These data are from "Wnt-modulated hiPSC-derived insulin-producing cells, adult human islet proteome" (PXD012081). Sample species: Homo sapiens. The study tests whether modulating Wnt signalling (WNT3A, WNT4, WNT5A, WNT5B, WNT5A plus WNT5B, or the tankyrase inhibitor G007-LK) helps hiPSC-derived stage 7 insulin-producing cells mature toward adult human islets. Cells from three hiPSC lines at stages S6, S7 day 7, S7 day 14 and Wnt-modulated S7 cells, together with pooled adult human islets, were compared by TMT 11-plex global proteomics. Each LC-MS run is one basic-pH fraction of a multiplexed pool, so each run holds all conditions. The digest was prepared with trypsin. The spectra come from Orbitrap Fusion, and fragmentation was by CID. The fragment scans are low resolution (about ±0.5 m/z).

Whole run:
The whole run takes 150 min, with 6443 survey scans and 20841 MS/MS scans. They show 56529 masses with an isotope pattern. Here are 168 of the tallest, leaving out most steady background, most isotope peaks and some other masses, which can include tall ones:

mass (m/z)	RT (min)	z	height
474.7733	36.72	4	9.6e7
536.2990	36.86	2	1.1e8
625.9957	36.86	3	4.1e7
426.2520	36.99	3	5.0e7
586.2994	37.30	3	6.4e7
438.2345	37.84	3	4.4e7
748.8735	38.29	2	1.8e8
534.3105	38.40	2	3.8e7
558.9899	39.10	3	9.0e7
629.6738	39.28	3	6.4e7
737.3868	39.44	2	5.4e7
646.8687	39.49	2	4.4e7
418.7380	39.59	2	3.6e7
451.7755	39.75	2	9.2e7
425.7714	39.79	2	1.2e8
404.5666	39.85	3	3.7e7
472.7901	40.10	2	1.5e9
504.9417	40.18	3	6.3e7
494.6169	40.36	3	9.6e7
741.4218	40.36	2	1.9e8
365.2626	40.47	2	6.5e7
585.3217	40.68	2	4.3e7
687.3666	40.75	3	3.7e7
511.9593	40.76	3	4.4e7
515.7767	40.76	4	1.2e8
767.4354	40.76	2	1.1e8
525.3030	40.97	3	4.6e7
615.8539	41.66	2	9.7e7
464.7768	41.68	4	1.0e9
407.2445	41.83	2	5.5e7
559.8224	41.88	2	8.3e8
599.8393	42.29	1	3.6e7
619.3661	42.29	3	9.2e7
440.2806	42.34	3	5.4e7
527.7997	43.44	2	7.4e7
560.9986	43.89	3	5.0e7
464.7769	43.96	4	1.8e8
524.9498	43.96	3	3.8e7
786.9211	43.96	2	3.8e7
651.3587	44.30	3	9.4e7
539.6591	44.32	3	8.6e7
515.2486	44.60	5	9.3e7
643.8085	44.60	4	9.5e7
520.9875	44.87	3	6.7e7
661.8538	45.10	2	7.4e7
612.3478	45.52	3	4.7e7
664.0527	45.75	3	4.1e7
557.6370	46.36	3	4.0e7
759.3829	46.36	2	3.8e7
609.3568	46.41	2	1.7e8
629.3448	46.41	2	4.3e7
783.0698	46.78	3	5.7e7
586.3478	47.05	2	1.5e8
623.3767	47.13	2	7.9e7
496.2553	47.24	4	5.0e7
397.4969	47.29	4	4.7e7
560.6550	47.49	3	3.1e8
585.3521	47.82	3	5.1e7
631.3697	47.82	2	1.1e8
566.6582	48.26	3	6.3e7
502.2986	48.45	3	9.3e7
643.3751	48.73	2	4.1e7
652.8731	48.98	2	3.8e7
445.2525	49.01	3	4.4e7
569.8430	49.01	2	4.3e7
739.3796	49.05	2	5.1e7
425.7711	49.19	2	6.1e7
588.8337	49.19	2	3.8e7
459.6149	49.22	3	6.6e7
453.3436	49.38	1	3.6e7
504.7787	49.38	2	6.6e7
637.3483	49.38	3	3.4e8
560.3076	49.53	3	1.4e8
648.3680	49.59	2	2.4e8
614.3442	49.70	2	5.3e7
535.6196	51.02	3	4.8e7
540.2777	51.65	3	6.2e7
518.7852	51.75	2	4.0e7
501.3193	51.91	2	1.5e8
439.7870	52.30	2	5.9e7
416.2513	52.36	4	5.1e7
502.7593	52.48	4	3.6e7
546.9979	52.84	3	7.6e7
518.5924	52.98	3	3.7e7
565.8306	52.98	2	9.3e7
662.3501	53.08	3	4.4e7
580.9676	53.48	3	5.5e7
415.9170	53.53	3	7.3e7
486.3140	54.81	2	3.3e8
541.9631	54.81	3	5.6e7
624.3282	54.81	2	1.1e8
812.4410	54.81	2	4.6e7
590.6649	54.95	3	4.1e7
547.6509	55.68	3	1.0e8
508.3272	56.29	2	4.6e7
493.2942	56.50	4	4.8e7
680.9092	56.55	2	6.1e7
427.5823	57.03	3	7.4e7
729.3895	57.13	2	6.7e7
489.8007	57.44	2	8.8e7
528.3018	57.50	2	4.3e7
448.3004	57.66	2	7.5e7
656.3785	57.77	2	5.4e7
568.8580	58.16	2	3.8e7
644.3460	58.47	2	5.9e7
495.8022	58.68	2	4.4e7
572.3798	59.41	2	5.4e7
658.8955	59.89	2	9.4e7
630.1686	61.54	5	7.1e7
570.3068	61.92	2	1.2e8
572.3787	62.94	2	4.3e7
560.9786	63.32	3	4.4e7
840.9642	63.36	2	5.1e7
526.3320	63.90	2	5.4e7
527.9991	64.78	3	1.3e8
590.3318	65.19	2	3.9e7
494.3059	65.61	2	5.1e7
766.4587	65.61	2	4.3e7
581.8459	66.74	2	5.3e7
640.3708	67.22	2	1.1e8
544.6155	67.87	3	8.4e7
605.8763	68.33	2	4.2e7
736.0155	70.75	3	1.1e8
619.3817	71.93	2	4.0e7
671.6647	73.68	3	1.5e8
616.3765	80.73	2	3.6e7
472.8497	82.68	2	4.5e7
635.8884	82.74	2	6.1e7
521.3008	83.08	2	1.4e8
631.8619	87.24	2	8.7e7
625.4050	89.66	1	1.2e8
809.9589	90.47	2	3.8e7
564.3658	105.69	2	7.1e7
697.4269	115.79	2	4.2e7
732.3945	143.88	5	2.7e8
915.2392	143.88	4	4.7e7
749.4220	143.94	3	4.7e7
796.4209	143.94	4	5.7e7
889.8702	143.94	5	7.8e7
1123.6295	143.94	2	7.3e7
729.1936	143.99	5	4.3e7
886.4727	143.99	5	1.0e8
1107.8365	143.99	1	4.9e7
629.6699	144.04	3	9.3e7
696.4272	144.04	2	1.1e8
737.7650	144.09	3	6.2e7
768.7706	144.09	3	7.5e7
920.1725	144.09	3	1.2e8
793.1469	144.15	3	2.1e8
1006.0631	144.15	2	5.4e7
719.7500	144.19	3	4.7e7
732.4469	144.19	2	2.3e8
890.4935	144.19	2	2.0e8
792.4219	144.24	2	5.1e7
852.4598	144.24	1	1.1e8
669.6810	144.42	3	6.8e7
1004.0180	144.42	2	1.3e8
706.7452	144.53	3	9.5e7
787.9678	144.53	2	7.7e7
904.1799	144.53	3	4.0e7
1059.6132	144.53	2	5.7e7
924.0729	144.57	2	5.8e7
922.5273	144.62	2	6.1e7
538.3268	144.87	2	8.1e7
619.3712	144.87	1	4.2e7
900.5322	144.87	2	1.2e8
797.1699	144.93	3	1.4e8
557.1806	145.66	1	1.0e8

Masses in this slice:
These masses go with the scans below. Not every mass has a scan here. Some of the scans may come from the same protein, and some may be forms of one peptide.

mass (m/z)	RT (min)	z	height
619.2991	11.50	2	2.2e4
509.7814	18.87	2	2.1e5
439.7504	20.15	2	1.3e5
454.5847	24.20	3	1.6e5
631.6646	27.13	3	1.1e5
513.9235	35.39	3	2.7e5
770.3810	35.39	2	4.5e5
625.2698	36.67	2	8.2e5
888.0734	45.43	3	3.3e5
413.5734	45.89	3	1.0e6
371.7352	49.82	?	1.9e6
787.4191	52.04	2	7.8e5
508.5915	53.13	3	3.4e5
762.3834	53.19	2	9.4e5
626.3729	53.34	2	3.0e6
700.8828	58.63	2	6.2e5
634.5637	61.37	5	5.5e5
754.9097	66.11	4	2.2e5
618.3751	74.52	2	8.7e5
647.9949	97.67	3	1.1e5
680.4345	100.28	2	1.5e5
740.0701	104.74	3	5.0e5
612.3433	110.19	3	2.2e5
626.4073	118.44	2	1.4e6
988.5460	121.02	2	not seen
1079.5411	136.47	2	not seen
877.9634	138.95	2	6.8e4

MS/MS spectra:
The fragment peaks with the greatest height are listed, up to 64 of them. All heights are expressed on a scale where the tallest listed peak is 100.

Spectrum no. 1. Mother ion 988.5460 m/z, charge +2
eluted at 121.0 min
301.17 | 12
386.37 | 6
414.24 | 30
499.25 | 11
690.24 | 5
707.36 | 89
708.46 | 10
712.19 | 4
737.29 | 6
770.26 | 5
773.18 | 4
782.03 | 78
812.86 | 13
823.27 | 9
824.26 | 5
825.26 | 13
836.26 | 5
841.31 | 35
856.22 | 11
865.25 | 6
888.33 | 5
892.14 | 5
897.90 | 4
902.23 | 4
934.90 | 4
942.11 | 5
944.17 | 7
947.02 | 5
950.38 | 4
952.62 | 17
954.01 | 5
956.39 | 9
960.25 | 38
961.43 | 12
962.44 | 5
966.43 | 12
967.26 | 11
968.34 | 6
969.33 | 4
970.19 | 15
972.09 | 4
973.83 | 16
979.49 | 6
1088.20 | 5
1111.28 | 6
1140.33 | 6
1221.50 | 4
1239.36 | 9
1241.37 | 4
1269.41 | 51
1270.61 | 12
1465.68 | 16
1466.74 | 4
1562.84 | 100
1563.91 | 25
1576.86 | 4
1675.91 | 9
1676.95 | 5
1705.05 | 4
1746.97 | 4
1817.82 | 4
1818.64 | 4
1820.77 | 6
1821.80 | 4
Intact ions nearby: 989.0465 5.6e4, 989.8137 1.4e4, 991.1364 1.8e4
Ions assigned: 707.36 y6; 1465.68 y12; 1562.84 y13; 782.03 y13^2+; 1675.91 y14; 301.17 b1; 414.24 b2; 737.29 b5; 1576.86 b12; 1705.05 b13; 966.43 y8-NH3; 1221.50 y10-H2O; 386.37 a2; 979.49 precursor-H2O^2+; 708.46 y6 13C; 1466.74 y12 13C; 1563.91 y13 13C
What it could be:
1) [+229.1629]-ALPPEQQFEPPLQPR	almost certain, 99%
From: 2-aminoethanethiol dioxygenase (ADO, Q96SZ5)

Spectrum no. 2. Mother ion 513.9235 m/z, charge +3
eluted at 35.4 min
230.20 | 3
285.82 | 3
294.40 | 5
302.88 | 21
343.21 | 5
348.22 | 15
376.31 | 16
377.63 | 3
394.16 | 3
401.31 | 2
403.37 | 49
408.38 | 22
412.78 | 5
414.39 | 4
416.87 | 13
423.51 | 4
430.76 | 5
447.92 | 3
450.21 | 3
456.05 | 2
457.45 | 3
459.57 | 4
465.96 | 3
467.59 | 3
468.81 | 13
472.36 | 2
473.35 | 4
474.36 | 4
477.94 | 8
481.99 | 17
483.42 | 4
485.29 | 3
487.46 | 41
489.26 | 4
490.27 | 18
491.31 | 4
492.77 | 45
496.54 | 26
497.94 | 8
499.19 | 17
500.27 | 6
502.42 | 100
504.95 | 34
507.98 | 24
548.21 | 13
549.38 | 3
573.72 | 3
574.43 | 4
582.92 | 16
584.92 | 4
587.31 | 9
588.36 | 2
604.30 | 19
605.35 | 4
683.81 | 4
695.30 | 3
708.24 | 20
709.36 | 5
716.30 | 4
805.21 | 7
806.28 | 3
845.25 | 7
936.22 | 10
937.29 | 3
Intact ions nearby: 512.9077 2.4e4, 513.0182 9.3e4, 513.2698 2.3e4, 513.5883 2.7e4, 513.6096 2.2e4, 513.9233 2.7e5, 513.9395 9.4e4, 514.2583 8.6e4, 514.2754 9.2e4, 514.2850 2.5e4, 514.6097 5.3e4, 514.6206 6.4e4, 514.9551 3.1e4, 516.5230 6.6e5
Ions assigned: 376.31 y1; 490.27 y2; 604.30 y3; 302.88 y3^2+; 416.87 y5^2+; 708.24 b4; 805.21 b5; 403.37 b5^2+; 936.22 b6; 468.81 b6^2+; 582.92 b8^2+; 587.31 y3-NH3; 450.21 a2; 507.98 precursor-H2O^3+; 491.31 y2 13C; 588.36 y3-NH3 13C; 605.35 y3 13C; 709.36 b4 13C; 806.28 b5 13C; 937.29 b6 13C
What it could be:
1) [+229.1629]-M[+15.9949]TDDPMNNK[+229.1629]	almost certain, 99%
From: Guanine nucleotide exchange factor VAV2 (VAV2, P52735)

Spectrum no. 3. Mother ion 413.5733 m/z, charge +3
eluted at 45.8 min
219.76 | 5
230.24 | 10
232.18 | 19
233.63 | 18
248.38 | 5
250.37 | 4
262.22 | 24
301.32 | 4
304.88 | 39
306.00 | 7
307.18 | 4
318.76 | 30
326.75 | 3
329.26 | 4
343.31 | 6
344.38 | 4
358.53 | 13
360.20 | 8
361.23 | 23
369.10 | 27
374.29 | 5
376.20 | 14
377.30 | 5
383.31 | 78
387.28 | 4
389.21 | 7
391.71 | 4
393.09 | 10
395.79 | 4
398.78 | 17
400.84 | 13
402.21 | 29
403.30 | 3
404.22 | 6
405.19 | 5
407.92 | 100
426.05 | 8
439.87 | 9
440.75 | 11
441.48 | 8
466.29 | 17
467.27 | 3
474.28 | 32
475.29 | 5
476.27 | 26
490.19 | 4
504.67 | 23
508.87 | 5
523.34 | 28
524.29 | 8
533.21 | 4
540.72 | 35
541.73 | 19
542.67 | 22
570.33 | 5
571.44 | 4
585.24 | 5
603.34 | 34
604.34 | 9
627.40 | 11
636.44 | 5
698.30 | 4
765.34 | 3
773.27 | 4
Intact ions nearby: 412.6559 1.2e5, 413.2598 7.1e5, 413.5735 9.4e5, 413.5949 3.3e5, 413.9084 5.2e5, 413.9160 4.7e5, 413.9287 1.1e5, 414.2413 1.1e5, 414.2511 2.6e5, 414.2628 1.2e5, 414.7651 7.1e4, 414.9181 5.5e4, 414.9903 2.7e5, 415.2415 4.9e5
Ions assigned: 232.18 y2; 361.23 y3; 474.28 y4; 603.34 y5; 387.28 y7^2+; 329.26 b1; 466.29 b2; 233.63 b2^2+; 523.34 b3; 262.22 b3^2+; 636.44 b4; 318.76 b4^2+; 383.31 b5^2+; 439.87 b6^2+; 301.32 a1; 407.92 precursor-H2O^3+; 467.27 b2 13C; 475.29 y4 13C; 524.29 b3 13C; 604.34 y5 13C
What it could be:
1) [+229.1629]-VHGLEIEGR	almost certain, 99%
From: Mitochondrial amidoxime-reducing component 1 (MTARC1, Q5VT66)

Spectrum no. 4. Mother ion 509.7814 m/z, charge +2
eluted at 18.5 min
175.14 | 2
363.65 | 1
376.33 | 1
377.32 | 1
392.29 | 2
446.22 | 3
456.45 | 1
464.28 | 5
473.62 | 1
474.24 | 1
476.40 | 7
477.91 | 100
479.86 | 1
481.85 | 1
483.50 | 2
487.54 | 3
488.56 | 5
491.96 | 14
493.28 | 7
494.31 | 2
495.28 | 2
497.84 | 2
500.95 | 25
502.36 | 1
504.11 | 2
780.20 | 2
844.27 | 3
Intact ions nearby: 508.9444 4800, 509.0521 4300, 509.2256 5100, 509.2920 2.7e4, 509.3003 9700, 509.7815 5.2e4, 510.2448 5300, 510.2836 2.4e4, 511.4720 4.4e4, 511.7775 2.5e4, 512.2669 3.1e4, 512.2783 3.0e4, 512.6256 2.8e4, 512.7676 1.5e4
Ions assigned: 175.14 y1; 446.22 y4; 476.40 b2; 844.27 b6; 500.95 precursor-H2O^2+
What it could be:
1) [+229.1629]-M[+15.9949]VPSSPR	about even, 60%
From: Fibulin-7 (FBLN7, Q53RD9), if the peptide is right

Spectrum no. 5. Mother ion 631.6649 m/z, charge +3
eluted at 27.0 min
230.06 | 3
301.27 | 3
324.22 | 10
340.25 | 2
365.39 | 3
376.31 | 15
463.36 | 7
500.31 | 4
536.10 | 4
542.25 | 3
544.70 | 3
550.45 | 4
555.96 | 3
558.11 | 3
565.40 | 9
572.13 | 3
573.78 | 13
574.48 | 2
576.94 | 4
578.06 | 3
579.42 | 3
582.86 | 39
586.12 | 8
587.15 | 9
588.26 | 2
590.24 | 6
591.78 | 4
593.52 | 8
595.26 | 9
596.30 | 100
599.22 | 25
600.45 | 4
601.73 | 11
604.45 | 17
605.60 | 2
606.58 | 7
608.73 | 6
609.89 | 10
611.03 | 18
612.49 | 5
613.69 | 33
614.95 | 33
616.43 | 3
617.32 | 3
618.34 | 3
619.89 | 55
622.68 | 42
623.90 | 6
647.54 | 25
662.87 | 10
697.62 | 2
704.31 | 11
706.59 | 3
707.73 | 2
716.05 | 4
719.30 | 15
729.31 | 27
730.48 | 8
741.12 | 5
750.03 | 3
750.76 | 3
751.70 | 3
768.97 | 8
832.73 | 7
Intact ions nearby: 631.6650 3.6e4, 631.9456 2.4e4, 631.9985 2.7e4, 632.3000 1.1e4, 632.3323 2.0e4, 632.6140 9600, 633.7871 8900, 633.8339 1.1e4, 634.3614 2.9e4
Ions assigned: 376.31 y1; 463.36 y2; 550.45 y3; 647.54 y4; 324.22 y4^2+; 704.31 y5; 582.86 y9^2+; 301.27 b1; 500.31 b3; 729.31 b5; 595.26 b9^2+; 573.78 y9-H2O^2+; 614.95 b10-H2O^2+; 730.48 b5 13C
What it could be:
1) [+229.1629]-AAQQTPDM[+15.9949]TGPSSK[+229.1629]	almost certain, 99%
From: Zinc finger protein 521 (ZNF521, Q96K83)

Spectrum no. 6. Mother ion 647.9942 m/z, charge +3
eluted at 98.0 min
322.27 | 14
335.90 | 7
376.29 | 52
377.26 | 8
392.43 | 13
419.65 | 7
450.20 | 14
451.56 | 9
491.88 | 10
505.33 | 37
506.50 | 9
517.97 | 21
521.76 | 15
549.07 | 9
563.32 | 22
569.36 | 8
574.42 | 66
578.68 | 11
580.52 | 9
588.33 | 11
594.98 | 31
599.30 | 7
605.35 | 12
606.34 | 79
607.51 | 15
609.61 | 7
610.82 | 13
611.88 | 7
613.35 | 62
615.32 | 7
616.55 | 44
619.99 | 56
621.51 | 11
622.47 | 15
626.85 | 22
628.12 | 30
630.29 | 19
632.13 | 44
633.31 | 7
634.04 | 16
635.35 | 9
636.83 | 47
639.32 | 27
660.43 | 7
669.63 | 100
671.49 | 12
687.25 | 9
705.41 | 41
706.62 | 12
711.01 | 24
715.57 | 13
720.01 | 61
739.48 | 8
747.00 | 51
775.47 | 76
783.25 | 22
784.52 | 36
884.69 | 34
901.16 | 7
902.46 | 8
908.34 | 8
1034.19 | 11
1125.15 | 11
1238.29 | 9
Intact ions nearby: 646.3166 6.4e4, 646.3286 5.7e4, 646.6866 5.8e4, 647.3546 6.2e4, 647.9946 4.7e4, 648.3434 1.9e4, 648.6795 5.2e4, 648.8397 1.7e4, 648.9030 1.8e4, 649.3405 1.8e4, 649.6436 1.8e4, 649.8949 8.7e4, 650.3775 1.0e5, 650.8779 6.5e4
Ions assigned: 322.27 y2; 450.20 y3; 613.35 y4; 901.16 y6; 580.52 y8^2+; 636.83 y9^2+; 599.30 b4; 335.90 b5^2+; 521.76 b8^2+; 747.00 b11^2+; 884.69 b13^2+
What it could be:
1) [+229.1629]-GAQLAIEEC[+57.0215]QYQFR	almost certain, 99%
From: Protein Wnt-4 (WNT4, P56705)

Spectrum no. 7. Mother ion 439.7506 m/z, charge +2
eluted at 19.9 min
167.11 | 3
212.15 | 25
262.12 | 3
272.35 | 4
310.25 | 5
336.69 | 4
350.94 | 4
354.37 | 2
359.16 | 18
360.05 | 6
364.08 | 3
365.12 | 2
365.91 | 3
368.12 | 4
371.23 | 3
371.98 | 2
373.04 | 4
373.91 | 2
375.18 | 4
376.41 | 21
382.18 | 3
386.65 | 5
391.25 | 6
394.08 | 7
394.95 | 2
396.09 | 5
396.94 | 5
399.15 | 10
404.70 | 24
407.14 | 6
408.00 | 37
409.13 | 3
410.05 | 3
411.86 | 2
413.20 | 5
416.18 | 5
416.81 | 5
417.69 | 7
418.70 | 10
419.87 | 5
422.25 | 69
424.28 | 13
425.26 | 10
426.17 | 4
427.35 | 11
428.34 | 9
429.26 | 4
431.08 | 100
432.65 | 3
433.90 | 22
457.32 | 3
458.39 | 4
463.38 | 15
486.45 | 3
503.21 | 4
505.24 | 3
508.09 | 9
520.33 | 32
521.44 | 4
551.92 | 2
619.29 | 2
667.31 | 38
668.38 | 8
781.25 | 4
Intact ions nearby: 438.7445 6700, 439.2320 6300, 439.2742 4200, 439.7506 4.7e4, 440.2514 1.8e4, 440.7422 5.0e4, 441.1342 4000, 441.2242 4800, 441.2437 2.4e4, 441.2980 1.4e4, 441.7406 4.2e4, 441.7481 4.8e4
Ions assigned: nothing assigned
What it could be: none found

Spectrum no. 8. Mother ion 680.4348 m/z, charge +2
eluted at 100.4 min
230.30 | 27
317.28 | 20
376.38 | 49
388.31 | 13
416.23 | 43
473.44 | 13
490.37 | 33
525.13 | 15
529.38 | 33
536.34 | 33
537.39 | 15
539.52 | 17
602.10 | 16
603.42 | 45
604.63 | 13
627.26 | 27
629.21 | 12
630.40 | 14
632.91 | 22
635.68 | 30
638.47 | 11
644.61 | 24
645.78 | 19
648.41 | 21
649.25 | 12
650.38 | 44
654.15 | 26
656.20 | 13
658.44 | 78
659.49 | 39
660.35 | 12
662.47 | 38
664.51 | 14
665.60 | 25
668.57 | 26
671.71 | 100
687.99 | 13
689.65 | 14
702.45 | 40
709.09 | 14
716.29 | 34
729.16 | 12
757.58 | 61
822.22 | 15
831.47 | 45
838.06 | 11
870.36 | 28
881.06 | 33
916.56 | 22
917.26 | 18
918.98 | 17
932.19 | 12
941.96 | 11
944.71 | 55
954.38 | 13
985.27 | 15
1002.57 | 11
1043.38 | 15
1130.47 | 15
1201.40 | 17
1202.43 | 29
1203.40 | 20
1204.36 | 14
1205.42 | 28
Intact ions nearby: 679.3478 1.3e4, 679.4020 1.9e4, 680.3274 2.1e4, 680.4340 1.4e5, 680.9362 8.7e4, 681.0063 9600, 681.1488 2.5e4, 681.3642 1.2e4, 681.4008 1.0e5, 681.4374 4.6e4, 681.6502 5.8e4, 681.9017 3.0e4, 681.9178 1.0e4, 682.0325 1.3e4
Ions assigned: 376.38 y1; 490.37 y2; 603.42 y3; 702.45 y4; 831.47 y5; 944.71 y6; 317.28 b1; 416.23 b2; 529.38 b3; 658.44 b4; 757.58 b5; 388.31 a2; 671.71 precursor-H2O^2+; 659.49 b4 13C
What it could be:
1) [+229.1629]-SVIEVINK[+229.1629]	highly likely, 95%
From: Inactive phospholipase C-like protein 1 (PLCL1, Q15111)

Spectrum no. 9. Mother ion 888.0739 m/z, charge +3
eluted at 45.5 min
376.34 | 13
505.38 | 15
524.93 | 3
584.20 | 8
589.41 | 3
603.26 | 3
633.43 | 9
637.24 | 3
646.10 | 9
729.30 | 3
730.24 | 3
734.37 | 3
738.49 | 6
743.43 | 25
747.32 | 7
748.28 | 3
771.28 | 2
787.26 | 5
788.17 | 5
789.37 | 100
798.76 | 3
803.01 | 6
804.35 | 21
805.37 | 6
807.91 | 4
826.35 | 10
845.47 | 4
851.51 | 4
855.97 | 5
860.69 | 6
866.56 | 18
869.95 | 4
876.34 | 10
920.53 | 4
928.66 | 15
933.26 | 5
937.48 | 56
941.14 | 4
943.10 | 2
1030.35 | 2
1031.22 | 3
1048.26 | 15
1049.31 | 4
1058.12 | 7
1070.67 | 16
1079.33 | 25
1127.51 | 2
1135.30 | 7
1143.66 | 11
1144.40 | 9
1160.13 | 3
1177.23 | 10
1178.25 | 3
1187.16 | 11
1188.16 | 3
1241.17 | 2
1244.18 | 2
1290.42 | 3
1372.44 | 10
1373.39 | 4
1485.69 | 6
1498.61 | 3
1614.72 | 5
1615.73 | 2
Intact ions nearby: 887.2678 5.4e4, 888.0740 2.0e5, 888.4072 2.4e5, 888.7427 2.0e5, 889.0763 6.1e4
Ions assigned: 376.34 y1; 505.38 y2; 633.43 y3; 747.32 y4; 804.35 y5; 933.26 y6; 1048.26 y7; 1177.23 y8; 589.41 y8^2+; 1290.42 y9; 646.10 y9^2+; 738.49 y11^2+; 803.01 y12^2+; 937.48 y15^2+; 603.26 b3; 789.37 b5; 1187.16 b9; 1372.44 b11; 1485.69 b12; 743.43 b12^2+; 1614.72 b13; 807.91 b13^2+; 1079.33 b18^2+; 1144.40 b19^2+; 787.26 y5-NH3; 771.28 b5-H2O; 734.37 b12-H2O^2+; 798.76 b13-H2O^2+; 1070.67 b18-H2O^2+; 928.66 y15-H2O^2+ or y15-NH3^2+; 748.28 y4 13C; 805.37 y5 13C; 1049.31 y7 13C; 1178.25 y8 13C; 1188.16 b9 13C; 1373.39 b11 13C; 1615.73 b13 13C
What it could be:
1) [+229.1629]-EDEGEPGDEGQLEDEGNQEK[+229.1629]	almost certain, 99%
From: Transcription elongation factor A protein-like 5 (TCEAL5, Q5H9L2)

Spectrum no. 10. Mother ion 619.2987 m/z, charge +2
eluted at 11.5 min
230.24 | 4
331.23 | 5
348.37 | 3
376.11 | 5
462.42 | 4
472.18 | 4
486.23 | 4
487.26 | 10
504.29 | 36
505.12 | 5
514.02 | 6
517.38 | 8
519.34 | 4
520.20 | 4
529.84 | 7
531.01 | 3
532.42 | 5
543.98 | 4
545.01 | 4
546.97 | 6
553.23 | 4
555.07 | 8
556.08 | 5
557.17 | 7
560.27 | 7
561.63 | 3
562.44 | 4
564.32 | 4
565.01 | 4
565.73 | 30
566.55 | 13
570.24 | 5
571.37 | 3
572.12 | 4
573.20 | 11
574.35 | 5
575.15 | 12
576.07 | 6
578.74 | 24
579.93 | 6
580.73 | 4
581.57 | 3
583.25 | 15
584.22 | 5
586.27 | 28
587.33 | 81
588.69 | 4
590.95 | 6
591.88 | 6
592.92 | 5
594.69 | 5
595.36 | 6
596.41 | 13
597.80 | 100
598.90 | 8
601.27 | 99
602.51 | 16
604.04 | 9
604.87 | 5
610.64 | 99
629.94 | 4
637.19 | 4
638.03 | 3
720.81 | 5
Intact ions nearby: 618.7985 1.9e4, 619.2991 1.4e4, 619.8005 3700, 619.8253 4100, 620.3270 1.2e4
Ions assigned: nothing assigned
What it could be: none found

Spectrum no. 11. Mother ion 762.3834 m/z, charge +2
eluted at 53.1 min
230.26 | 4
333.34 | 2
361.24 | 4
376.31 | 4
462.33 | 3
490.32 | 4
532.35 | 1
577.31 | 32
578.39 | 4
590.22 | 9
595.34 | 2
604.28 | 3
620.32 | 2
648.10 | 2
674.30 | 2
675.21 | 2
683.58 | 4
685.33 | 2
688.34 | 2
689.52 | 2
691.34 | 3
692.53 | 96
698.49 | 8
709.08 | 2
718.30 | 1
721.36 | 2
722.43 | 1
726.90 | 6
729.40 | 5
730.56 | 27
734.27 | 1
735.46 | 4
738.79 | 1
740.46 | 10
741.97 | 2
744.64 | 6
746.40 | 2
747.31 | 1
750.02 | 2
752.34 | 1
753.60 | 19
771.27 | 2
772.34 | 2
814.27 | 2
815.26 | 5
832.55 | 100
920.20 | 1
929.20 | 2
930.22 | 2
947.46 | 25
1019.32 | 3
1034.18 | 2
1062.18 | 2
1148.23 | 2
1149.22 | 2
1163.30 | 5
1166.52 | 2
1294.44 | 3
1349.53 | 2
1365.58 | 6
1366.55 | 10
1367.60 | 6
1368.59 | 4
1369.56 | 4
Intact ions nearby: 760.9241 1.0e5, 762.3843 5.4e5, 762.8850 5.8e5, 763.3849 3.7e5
Relative to scan 2, this peptide measures about 16.00 Da lighter. Shared peaks include scan 2's y1, y2 and y3. Moved by the same mass: that scan's b4 to 692.53.
Ions assigned: 376.31 y1; 490.32 y2; 604.28 y3; 735.46 y4; 832.55 y5; 947.46 y6; 361.24 b1; 462.33 b2; 577.31 b3; 692.53 b4; 674.30 b4-H2O; 772.34 b5-NH3; 753.60 precursor-H2O^2+; 578.39 b3 13C
What it could be:
1) [+229.1629]-MTDDPMNNK[+229.1629]	almost certain, 99%
From: Guanine nucleotide exchange factor VAV2 (VAV2, P52735)

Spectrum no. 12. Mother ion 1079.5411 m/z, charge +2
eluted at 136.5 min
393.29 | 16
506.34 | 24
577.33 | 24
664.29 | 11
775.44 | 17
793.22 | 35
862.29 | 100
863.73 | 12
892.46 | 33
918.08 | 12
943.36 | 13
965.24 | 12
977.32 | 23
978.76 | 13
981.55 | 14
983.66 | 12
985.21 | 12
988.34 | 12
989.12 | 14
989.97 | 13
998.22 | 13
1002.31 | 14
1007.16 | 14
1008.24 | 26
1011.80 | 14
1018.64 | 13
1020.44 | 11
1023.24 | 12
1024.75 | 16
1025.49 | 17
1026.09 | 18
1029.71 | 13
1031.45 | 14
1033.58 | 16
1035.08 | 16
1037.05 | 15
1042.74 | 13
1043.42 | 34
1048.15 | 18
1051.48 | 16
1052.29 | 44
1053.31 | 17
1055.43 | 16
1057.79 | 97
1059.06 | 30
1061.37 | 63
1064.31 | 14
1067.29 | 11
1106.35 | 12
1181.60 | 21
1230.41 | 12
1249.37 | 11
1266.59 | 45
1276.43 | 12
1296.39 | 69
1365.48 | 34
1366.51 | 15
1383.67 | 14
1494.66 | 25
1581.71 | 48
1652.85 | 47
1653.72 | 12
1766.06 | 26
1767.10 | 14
Ions assigned: 775.44 y7; 862.29 y8; 977.32 y9; 1106.35 y10; 1266.59 y11; 1365.48 y12; 1494.66 y13; 1581.71 y14; 1652.85 y15; 1766.06 y16; 393.29 b1; 506.34 b2; 577.33 b3; 664.29 b4; 793.22 b5; 892.46 b6; 1052.29 b7; 1181.60 b8; 1296.39 b9; 1383.67 b10; 1053.31 b7 13C; 1366.51 y12 13C; 1653.72 y15 13C; 1767.10 y16 13C
What it could be:
1) [+229.1629]-YIASEVC[+57.0215]EDSITVGMVR	almost certain, 99%
From: DNA (cytosine-5)-methyltransferase 3A (DNMT3A, Q9Y6K1)

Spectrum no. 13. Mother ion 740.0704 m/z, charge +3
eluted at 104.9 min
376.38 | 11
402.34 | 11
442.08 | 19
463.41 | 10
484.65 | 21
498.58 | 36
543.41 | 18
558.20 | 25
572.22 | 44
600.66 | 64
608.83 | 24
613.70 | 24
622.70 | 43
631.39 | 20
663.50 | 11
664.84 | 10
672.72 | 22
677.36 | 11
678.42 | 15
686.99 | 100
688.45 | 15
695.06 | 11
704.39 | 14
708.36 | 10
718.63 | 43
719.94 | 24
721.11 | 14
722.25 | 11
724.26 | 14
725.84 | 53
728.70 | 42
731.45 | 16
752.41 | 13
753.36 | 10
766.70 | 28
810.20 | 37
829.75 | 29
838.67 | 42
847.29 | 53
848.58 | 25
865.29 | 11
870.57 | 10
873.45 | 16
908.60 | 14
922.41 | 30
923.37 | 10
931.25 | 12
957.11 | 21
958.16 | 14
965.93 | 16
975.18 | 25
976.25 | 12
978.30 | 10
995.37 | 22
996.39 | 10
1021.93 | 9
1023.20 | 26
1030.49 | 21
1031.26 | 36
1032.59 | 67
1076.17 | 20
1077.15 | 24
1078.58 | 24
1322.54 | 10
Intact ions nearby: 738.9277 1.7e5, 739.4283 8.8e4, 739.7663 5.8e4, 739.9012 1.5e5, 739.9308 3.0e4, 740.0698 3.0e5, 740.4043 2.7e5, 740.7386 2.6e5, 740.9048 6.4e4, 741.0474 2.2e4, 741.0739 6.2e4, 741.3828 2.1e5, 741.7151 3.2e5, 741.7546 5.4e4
Ions assigned: 847.29 y8; 975.18 y9; 1076.17 y10; 931.25 y17^2+; 995.37 b7; 498.58 b7^2+; 572.22 b8^2+; 622.70 b9^2+; 766.70 b11^2+; 810.20 b12^2+; 838.67 b13^2+; 922.41 b15^2+; 965.93 b16^2+; 865.29 b6-NH3; 677.36 b10-H2O^2+; 976.25 y9 13C; 996.39 b7 13C
What it could be:
1) [+229.1629]-QRPTIGLFTQC[+57.0215]SGPASLR	almost certain, 99%
From: Slit homolog 1 protein (SLIT1, O75093)

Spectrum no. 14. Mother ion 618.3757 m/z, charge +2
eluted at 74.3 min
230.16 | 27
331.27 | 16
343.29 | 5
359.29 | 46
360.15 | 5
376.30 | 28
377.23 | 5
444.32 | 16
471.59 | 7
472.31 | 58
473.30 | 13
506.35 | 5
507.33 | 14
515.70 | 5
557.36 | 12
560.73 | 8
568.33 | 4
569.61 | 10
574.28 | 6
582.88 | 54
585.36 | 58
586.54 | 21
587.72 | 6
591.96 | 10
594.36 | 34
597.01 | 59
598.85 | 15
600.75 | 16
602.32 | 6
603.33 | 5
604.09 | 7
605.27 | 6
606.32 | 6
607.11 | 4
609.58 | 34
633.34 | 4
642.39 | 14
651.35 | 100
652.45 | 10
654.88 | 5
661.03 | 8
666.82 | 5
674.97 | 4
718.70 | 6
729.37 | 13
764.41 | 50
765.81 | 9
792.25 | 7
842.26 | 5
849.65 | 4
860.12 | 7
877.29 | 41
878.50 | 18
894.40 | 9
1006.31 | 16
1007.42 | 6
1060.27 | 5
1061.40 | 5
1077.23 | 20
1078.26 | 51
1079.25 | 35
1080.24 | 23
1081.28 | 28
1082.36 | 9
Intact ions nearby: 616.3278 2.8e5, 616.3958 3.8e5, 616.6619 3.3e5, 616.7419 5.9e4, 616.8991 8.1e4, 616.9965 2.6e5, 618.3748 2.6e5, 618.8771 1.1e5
Ions assigned: 376.30 y1; 507.33 y2; 594.36 y3; 651.35 y4; 764.41 y5; 359.29 b1; 472.31 b2; 585.36 b3; 642.39 b4; 729.37 b5; 633.34 y4-H2O; 568.33 b3-NH3; 331.27 a1; 444.32 a2; 557.36 a3; 609.58 precursor-H2O^2+; 360.15 b1 13C; 377.23 y1 13C; 473.30 b2 13C; 586.54 b3 13C; 652.45 y4 13C
What it could be:
1) [+229.1629]-ELIGSMK[+229.1629]	almost certain, 99%
From: U3 small nucleolar RNA-associated protein 18 homolog (UTP18, Q9Y5J1)

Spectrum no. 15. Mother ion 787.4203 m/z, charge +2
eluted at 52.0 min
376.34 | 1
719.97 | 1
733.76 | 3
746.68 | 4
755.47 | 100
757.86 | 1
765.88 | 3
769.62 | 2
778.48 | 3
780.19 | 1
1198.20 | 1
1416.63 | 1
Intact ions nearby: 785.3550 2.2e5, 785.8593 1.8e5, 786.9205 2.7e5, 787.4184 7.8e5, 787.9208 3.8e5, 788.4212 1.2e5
Ions assigned: 778.48 precursor-H2O^2+
What it could be:
1) [+229.1629]-FGM[+15.9949]NVTSSEK[+229.1629]	about even, 60%
From: Phosphatidylinositol-3,5-bisphosphate 3-phosphatase MTMR14 (MTMR14, Q8NCE2), if the peptide is right

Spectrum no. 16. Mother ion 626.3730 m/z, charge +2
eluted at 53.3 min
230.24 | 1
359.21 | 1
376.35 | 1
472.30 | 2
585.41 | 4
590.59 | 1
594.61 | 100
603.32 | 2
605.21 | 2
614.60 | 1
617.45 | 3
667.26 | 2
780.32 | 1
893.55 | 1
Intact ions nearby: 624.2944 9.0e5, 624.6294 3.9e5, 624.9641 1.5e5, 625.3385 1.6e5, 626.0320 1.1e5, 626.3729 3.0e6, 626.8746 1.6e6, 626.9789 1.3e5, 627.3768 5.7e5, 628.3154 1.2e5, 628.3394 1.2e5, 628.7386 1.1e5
Compared with scan 14, this peptide measures about 15.99 Da heavier. The peaks in common include scan 14's b2, b3 and y1. Shifted by that mass: scan 14's y4 to 667.26.
Ions assigned: 376.35 y1; 667.26 y4; 472.30 b2; 585.41 b3; 617.45 precursor-H2O^2+
What it could be:
1) [+229.1629]-ELIGSM[+15.9949]K[+229.1629]	highly likely, 90%
From: U3 small nucleolar RNA-associated protein 18 homolog (UTP18, Q9Y5J1)

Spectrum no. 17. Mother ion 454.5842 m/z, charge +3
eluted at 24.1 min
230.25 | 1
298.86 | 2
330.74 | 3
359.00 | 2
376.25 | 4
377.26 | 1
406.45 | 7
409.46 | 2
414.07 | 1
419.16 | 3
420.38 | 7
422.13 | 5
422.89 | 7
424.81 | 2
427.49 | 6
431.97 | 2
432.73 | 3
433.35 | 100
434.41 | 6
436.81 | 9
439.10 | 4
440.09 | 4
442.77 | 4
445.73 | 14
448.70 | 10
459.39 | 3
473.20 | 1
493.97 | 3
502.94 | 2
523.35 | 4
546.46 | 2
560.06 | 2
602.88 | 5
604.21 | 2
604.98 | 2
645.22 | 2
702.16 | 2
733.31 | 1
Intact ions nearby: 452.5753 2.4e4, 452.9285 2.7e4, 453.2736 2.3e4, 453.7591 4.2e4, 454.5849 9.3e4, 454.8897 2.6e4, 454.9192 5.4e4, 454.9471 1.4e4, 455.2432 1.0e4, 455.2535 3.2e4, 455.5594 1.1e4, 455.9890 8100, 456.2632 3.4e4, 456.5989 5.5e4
Ions assigned: 376.25 y1; 523.35 y2; 420.38 b5^2+; 493.97 b6^2+; 448.70 precursor-H2O^3+; 377.26 y1 13C
What it could be:
1) [+229.1629]-TWQGHM[+15.9949]K[+229.1629]	highly likely, 90%
From: YLP motif-containing protein 1 (YLPM1, P49750)

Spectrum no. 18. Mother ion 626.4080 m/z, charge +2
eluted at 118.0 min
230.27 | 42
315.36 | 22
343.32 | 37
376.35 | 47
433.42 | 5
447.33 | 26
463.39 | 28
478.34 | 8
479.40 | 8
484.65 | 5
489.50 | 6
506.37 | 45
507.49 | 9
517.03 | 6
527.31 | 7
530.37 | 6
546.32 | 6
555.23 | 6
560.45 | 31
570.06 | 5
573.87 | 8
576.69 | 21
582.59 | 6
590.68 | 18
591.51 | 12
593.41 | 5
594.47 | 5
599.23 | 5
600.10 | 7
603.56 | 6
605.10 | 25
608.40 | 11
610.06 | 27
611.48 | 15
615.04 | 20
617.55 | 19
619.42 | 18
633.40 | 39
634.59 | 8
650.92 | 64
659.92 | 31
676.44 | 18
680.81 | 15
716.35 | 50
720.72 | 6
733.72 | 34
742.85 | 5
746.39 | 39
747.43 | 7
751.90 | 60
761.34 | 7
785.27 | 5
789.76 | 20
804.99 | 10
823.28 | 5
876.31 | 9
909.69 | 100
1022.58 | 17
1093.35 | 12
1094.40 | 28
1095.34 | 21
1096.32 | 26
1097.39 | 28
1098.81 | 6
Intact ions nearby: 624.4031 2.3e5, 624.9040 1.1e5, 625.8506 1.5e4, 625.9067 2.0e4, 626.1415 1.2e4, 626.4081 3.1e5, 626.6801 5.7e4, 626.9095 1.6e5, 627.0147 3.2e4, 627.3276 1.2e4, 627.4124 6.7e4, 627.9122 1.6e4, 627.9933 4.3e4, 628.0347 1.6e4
Ions assigned: 376.35 y1; 463.39 y2; 576.69 y3; 633.40 y4; 746.39 y5; 909.69 y6; 343.32 b1; 506.37 b2; 619.42 b3; 676.44 b4; 789.76 b5; 315.36 a1; 478.34 a2; 617.55 precursor-H2O^2+; 507.49 b2 13C; 634.59 y4 13C; 747.43 y5 13C
What it could be:
1) [+229.1629]-IYLGLSK[+229.1629]	almost certain, 99%
From: SWI/SNF-related matrix-associated actin-dependent regulator of chromatin subfamily A member 1 (SMARCA1, P28370)

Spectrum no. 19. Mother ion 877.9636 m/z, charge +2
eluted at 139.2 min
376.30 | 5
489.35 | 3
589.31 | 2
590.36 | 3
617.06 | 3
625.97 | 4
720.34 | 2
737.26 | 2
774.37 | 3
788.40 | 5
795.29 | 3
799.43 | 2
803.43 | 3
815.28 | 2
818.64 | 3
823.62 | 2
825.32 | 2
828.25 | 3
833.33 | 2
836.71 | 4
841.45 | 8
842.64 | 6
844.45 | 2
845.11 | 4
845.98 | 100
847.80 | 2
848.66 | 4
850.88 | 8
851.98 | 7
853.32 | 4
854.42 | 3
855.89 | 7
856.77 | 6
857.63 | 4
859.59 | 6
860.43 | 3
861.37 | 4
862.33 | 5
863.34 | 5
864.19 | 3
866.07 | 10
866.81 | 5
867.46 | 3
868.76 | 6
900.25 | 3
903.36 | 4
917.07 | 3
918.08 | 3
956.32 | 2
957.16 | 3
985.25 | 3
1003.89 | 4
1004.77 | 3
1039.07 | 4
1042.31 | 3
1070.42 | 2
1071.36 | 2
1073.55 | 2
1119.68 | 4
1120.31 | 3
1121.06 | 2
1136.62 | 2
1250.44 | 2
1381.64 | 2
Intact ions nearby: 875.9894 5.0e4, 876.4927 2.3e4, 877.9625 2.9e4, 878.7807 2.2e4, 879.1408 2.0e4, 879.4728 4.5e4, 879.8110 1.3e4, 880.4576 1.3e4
Ions assigned: 376.30 y1; 489.35 y2; 774.37 y4; 903.36 y5; 737.26 b4
What it could be:
1) [+229.1629]-M[+15.9949]SWSDEWVLK[+229.1629]	highly likely, 90%
From: Transcription initiation factor TFIID subunit 2 (TAF2, Q6P1X5)

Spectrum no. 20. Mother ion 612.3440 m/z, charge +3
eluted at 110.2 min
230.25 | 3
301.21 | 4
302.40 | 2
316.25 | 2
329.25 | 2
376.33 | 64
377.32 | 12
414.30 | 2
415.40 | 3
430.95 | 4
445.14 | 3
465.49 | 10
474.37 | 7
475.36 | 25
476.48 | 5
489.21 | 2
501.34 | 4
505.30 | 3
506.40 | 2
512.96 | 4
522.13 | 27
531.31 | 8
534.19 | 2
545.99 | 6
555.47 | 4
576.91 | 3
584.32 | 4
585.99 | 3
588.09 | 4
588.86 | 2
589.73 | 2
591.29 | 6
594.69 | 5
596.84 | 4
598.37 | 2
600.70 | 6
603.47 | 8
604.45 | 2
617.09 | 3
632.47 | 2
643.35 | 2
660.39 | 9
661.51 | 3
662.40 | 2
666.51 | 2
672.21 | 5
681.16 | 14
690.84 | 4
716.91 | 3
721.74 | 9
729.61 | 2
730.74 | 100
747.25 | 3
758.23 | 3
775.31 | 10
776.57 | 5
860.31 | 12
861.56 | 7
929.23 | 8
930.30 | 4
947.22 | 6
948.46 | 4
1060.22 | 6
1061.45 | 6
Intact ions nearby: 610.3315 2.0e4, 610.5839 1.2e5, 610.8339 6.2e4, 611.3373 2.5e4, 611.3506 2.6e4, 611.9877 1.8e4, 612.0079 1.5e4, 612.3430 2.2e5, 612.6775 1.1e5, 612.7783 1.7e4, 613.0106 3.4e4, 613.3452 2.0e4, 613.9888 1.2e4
Ions assigned: 376.33 y1; 475.36 y2; 603.47 y3; 660.39 y4; 775.31 y5; 747.25 b5; 860.31 b6; 474.37 b7^2+; 681.16 b11^2+; 730.74 b12^2+; 643.35 y4-NH3; 465.49 b7-H2O^2+; 522.13 b8-H2O^2+ or b8-NH3^2+; 721.74 b12-H2O^2+ or b12-NH3^2+; 377.32 y1 13C; 476.48 y2 13C; 604.45 y3 13C; 661.51 y4 13C
What it could be:
1) [+229.1629]-SSLDDLSIDGQVK[+229.1629]	almost certain, 99%
From: Monoacylglycerol lipase ABHD6 (ABHD6, Q9BV23)

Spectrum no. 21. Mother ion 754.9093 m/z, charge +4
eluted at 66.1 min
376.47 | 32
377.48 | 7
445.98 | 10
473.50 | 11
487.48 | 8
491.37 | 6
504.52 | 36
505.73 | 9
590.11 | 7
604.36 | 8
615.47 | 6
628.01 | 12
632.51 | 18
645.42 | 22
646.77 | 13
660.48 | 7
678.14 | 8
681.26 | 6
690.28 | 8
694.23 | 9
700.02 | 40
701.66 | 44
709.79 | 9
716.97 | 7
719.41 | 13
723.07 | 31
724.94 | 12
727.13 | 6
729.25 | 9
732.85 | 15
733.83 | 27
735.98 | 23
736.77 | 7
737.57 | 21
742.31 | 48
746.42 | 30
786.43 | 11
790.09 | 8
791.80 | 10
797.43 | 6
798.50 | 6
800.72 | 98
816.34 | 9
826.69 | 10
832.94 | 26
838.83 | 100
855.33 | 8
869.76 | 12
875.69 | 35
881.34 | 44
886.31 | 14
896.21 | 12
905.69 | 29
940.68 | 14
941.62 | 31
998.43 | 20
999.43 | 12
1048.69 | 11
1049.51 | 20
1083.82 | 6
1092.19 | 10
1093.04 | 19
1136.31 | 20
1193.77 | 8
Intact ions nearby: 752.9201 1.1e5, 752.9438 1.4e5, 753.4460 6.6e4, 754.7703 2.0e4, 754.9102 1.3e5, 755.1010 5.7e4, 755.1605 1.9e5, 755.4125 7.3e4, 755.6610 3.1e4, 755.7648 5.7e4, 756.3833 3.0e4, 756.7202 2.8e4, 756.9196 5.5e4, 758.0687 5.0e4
Ions assigned: 376.47 y1; 504.52 y2; 632.51 y3; 746.42 y4; 604.36 y9^2+; 709.79 y11^2+; 645.42 b4; 742.31 b5; 735.98 b10^2+; 800.72 b11^2+; 905.69 b13^2+; 1049.51 b16^2+; 1093.04 b17^2+; 1136.31 b18^2+; 615.47 y3-NH3; 1083.82 b17-H2O^2+; 791.80 y18^3+ or b11-H2O^2+; 377.48 y1 13C
What it could be:
1) [+229.1629]-SQAEPLSGNK[+229.1629]EPLADTSSNQQK[+229.1629]	almost certain, 99%
From: YLP motif-containing protein 1 (YLPM1, P49750)

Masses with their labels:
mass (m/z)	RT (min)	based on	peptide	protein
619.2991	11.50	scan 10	unassigned	-
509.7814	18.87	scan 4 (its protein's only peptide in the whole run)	[+229.1629]-M[+15.9949]VPSSPR (uncertain)	FBLN7, if the peptide is right (rests on one peptide)
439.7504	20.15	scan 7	unassigned	-
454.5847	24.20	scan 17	[+229.1629]-TWQGHM[+15.9949]K[+229.1629]	YLPM1
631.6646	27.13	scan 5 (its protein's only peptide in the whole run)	[+229.1629]-AAQQTPDM[+15.9949]TGPSSK[+229.1629]	ZNF521 (rests on one peptide)
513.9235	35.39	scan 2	[+229.1629]-M[+15.9949]TDDPMNNK[+229.1629]	VAV2
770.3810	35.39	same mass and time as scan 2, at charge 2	[+229.1629]-M[+15.9949]TDDPMNNK[+229.1629]	VAV2
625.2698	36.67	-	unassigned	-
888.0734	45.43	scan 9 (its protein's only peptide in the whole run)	[+229.1629]-EDEGEPGDEGQLEDEGNQEK[+229.1629]	TCEAL5 (rests on one peptide)
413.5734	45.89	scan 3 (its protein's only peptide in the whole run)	[+229.1629]-VHGLEIEGR	MTARC1 (rests on one peptide)
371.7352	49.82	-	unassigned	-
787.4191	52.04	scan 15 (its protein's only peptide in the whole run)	[+229.1629]-FGM[+15.9949]NVTSSEK[+229.1629] (uncertain)	MTMR14, if the peptide is right (rests on one peptide)
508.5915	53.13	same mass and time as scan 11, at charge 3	[+229.1629]-MTDDPMNNK[+229.1629]	VAV2
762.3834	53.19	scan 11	[+229.1629]-MTDDPMNNK[+229.1629]	VAV2
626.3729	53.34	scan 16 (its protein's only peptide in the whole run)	[+229.1629]-ELIGSM[+15.9949]K[+229.1629]	UTP18 (rests on one peptide)
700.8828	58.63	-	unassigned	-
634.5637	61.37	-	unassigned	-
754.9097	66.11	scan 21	[+229.1629]-SQAEPLSGNK[+229.1629]EPLADTSSNQQK[+229.1629]	YLPM1
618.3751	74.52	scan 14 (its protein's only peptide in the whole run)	[+229.1629]-ELIGSMK[+229.1629]	UTP18 (rests on one peptide)
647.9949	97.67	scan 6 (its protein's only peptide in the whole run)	[+229.1629]-GAQLAIEEC[+57.0215]QYQFR	WNT4 (rests on one peptide)
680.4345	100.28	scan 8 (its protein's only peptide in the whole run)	[+229.1629]-SVIEVINK[+229.1629]	PLCL1 (rests on one peptide)
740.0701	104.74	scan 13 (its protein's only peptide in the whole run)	[+229.1629]-QRPTIGLFTQC[+57.0215]SGPASLR	SLIT1 (rests on one peptide)
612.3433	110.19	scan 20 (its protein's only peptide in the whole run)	[+229.1629]-SSLDDLSIDGQVK[+229.1629]	ABHD6 (rests on one peptide)
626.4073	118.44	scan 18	[+229.1629]-IYLGLSK[+229.1629]	SMARCA1
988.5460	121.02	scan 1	[+229.1629]-ALPPEQQFEPPLQPR	ADO
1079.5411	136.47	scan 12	[+229.1629]-YIASEVC[+57.0215]EDSITVGMVR	DNMT3A
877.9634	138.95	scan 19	[+229.1629]-M[+15.9949]SWSDEWVLK[+229.1629]	TAF2

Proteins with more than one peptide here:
- Scans 17 and 21: 2 peptides of YLP motif-containing protein 1 (YLPM1, P49750). These scans cover residues 484-490 and 854-875 of its 2146 residues.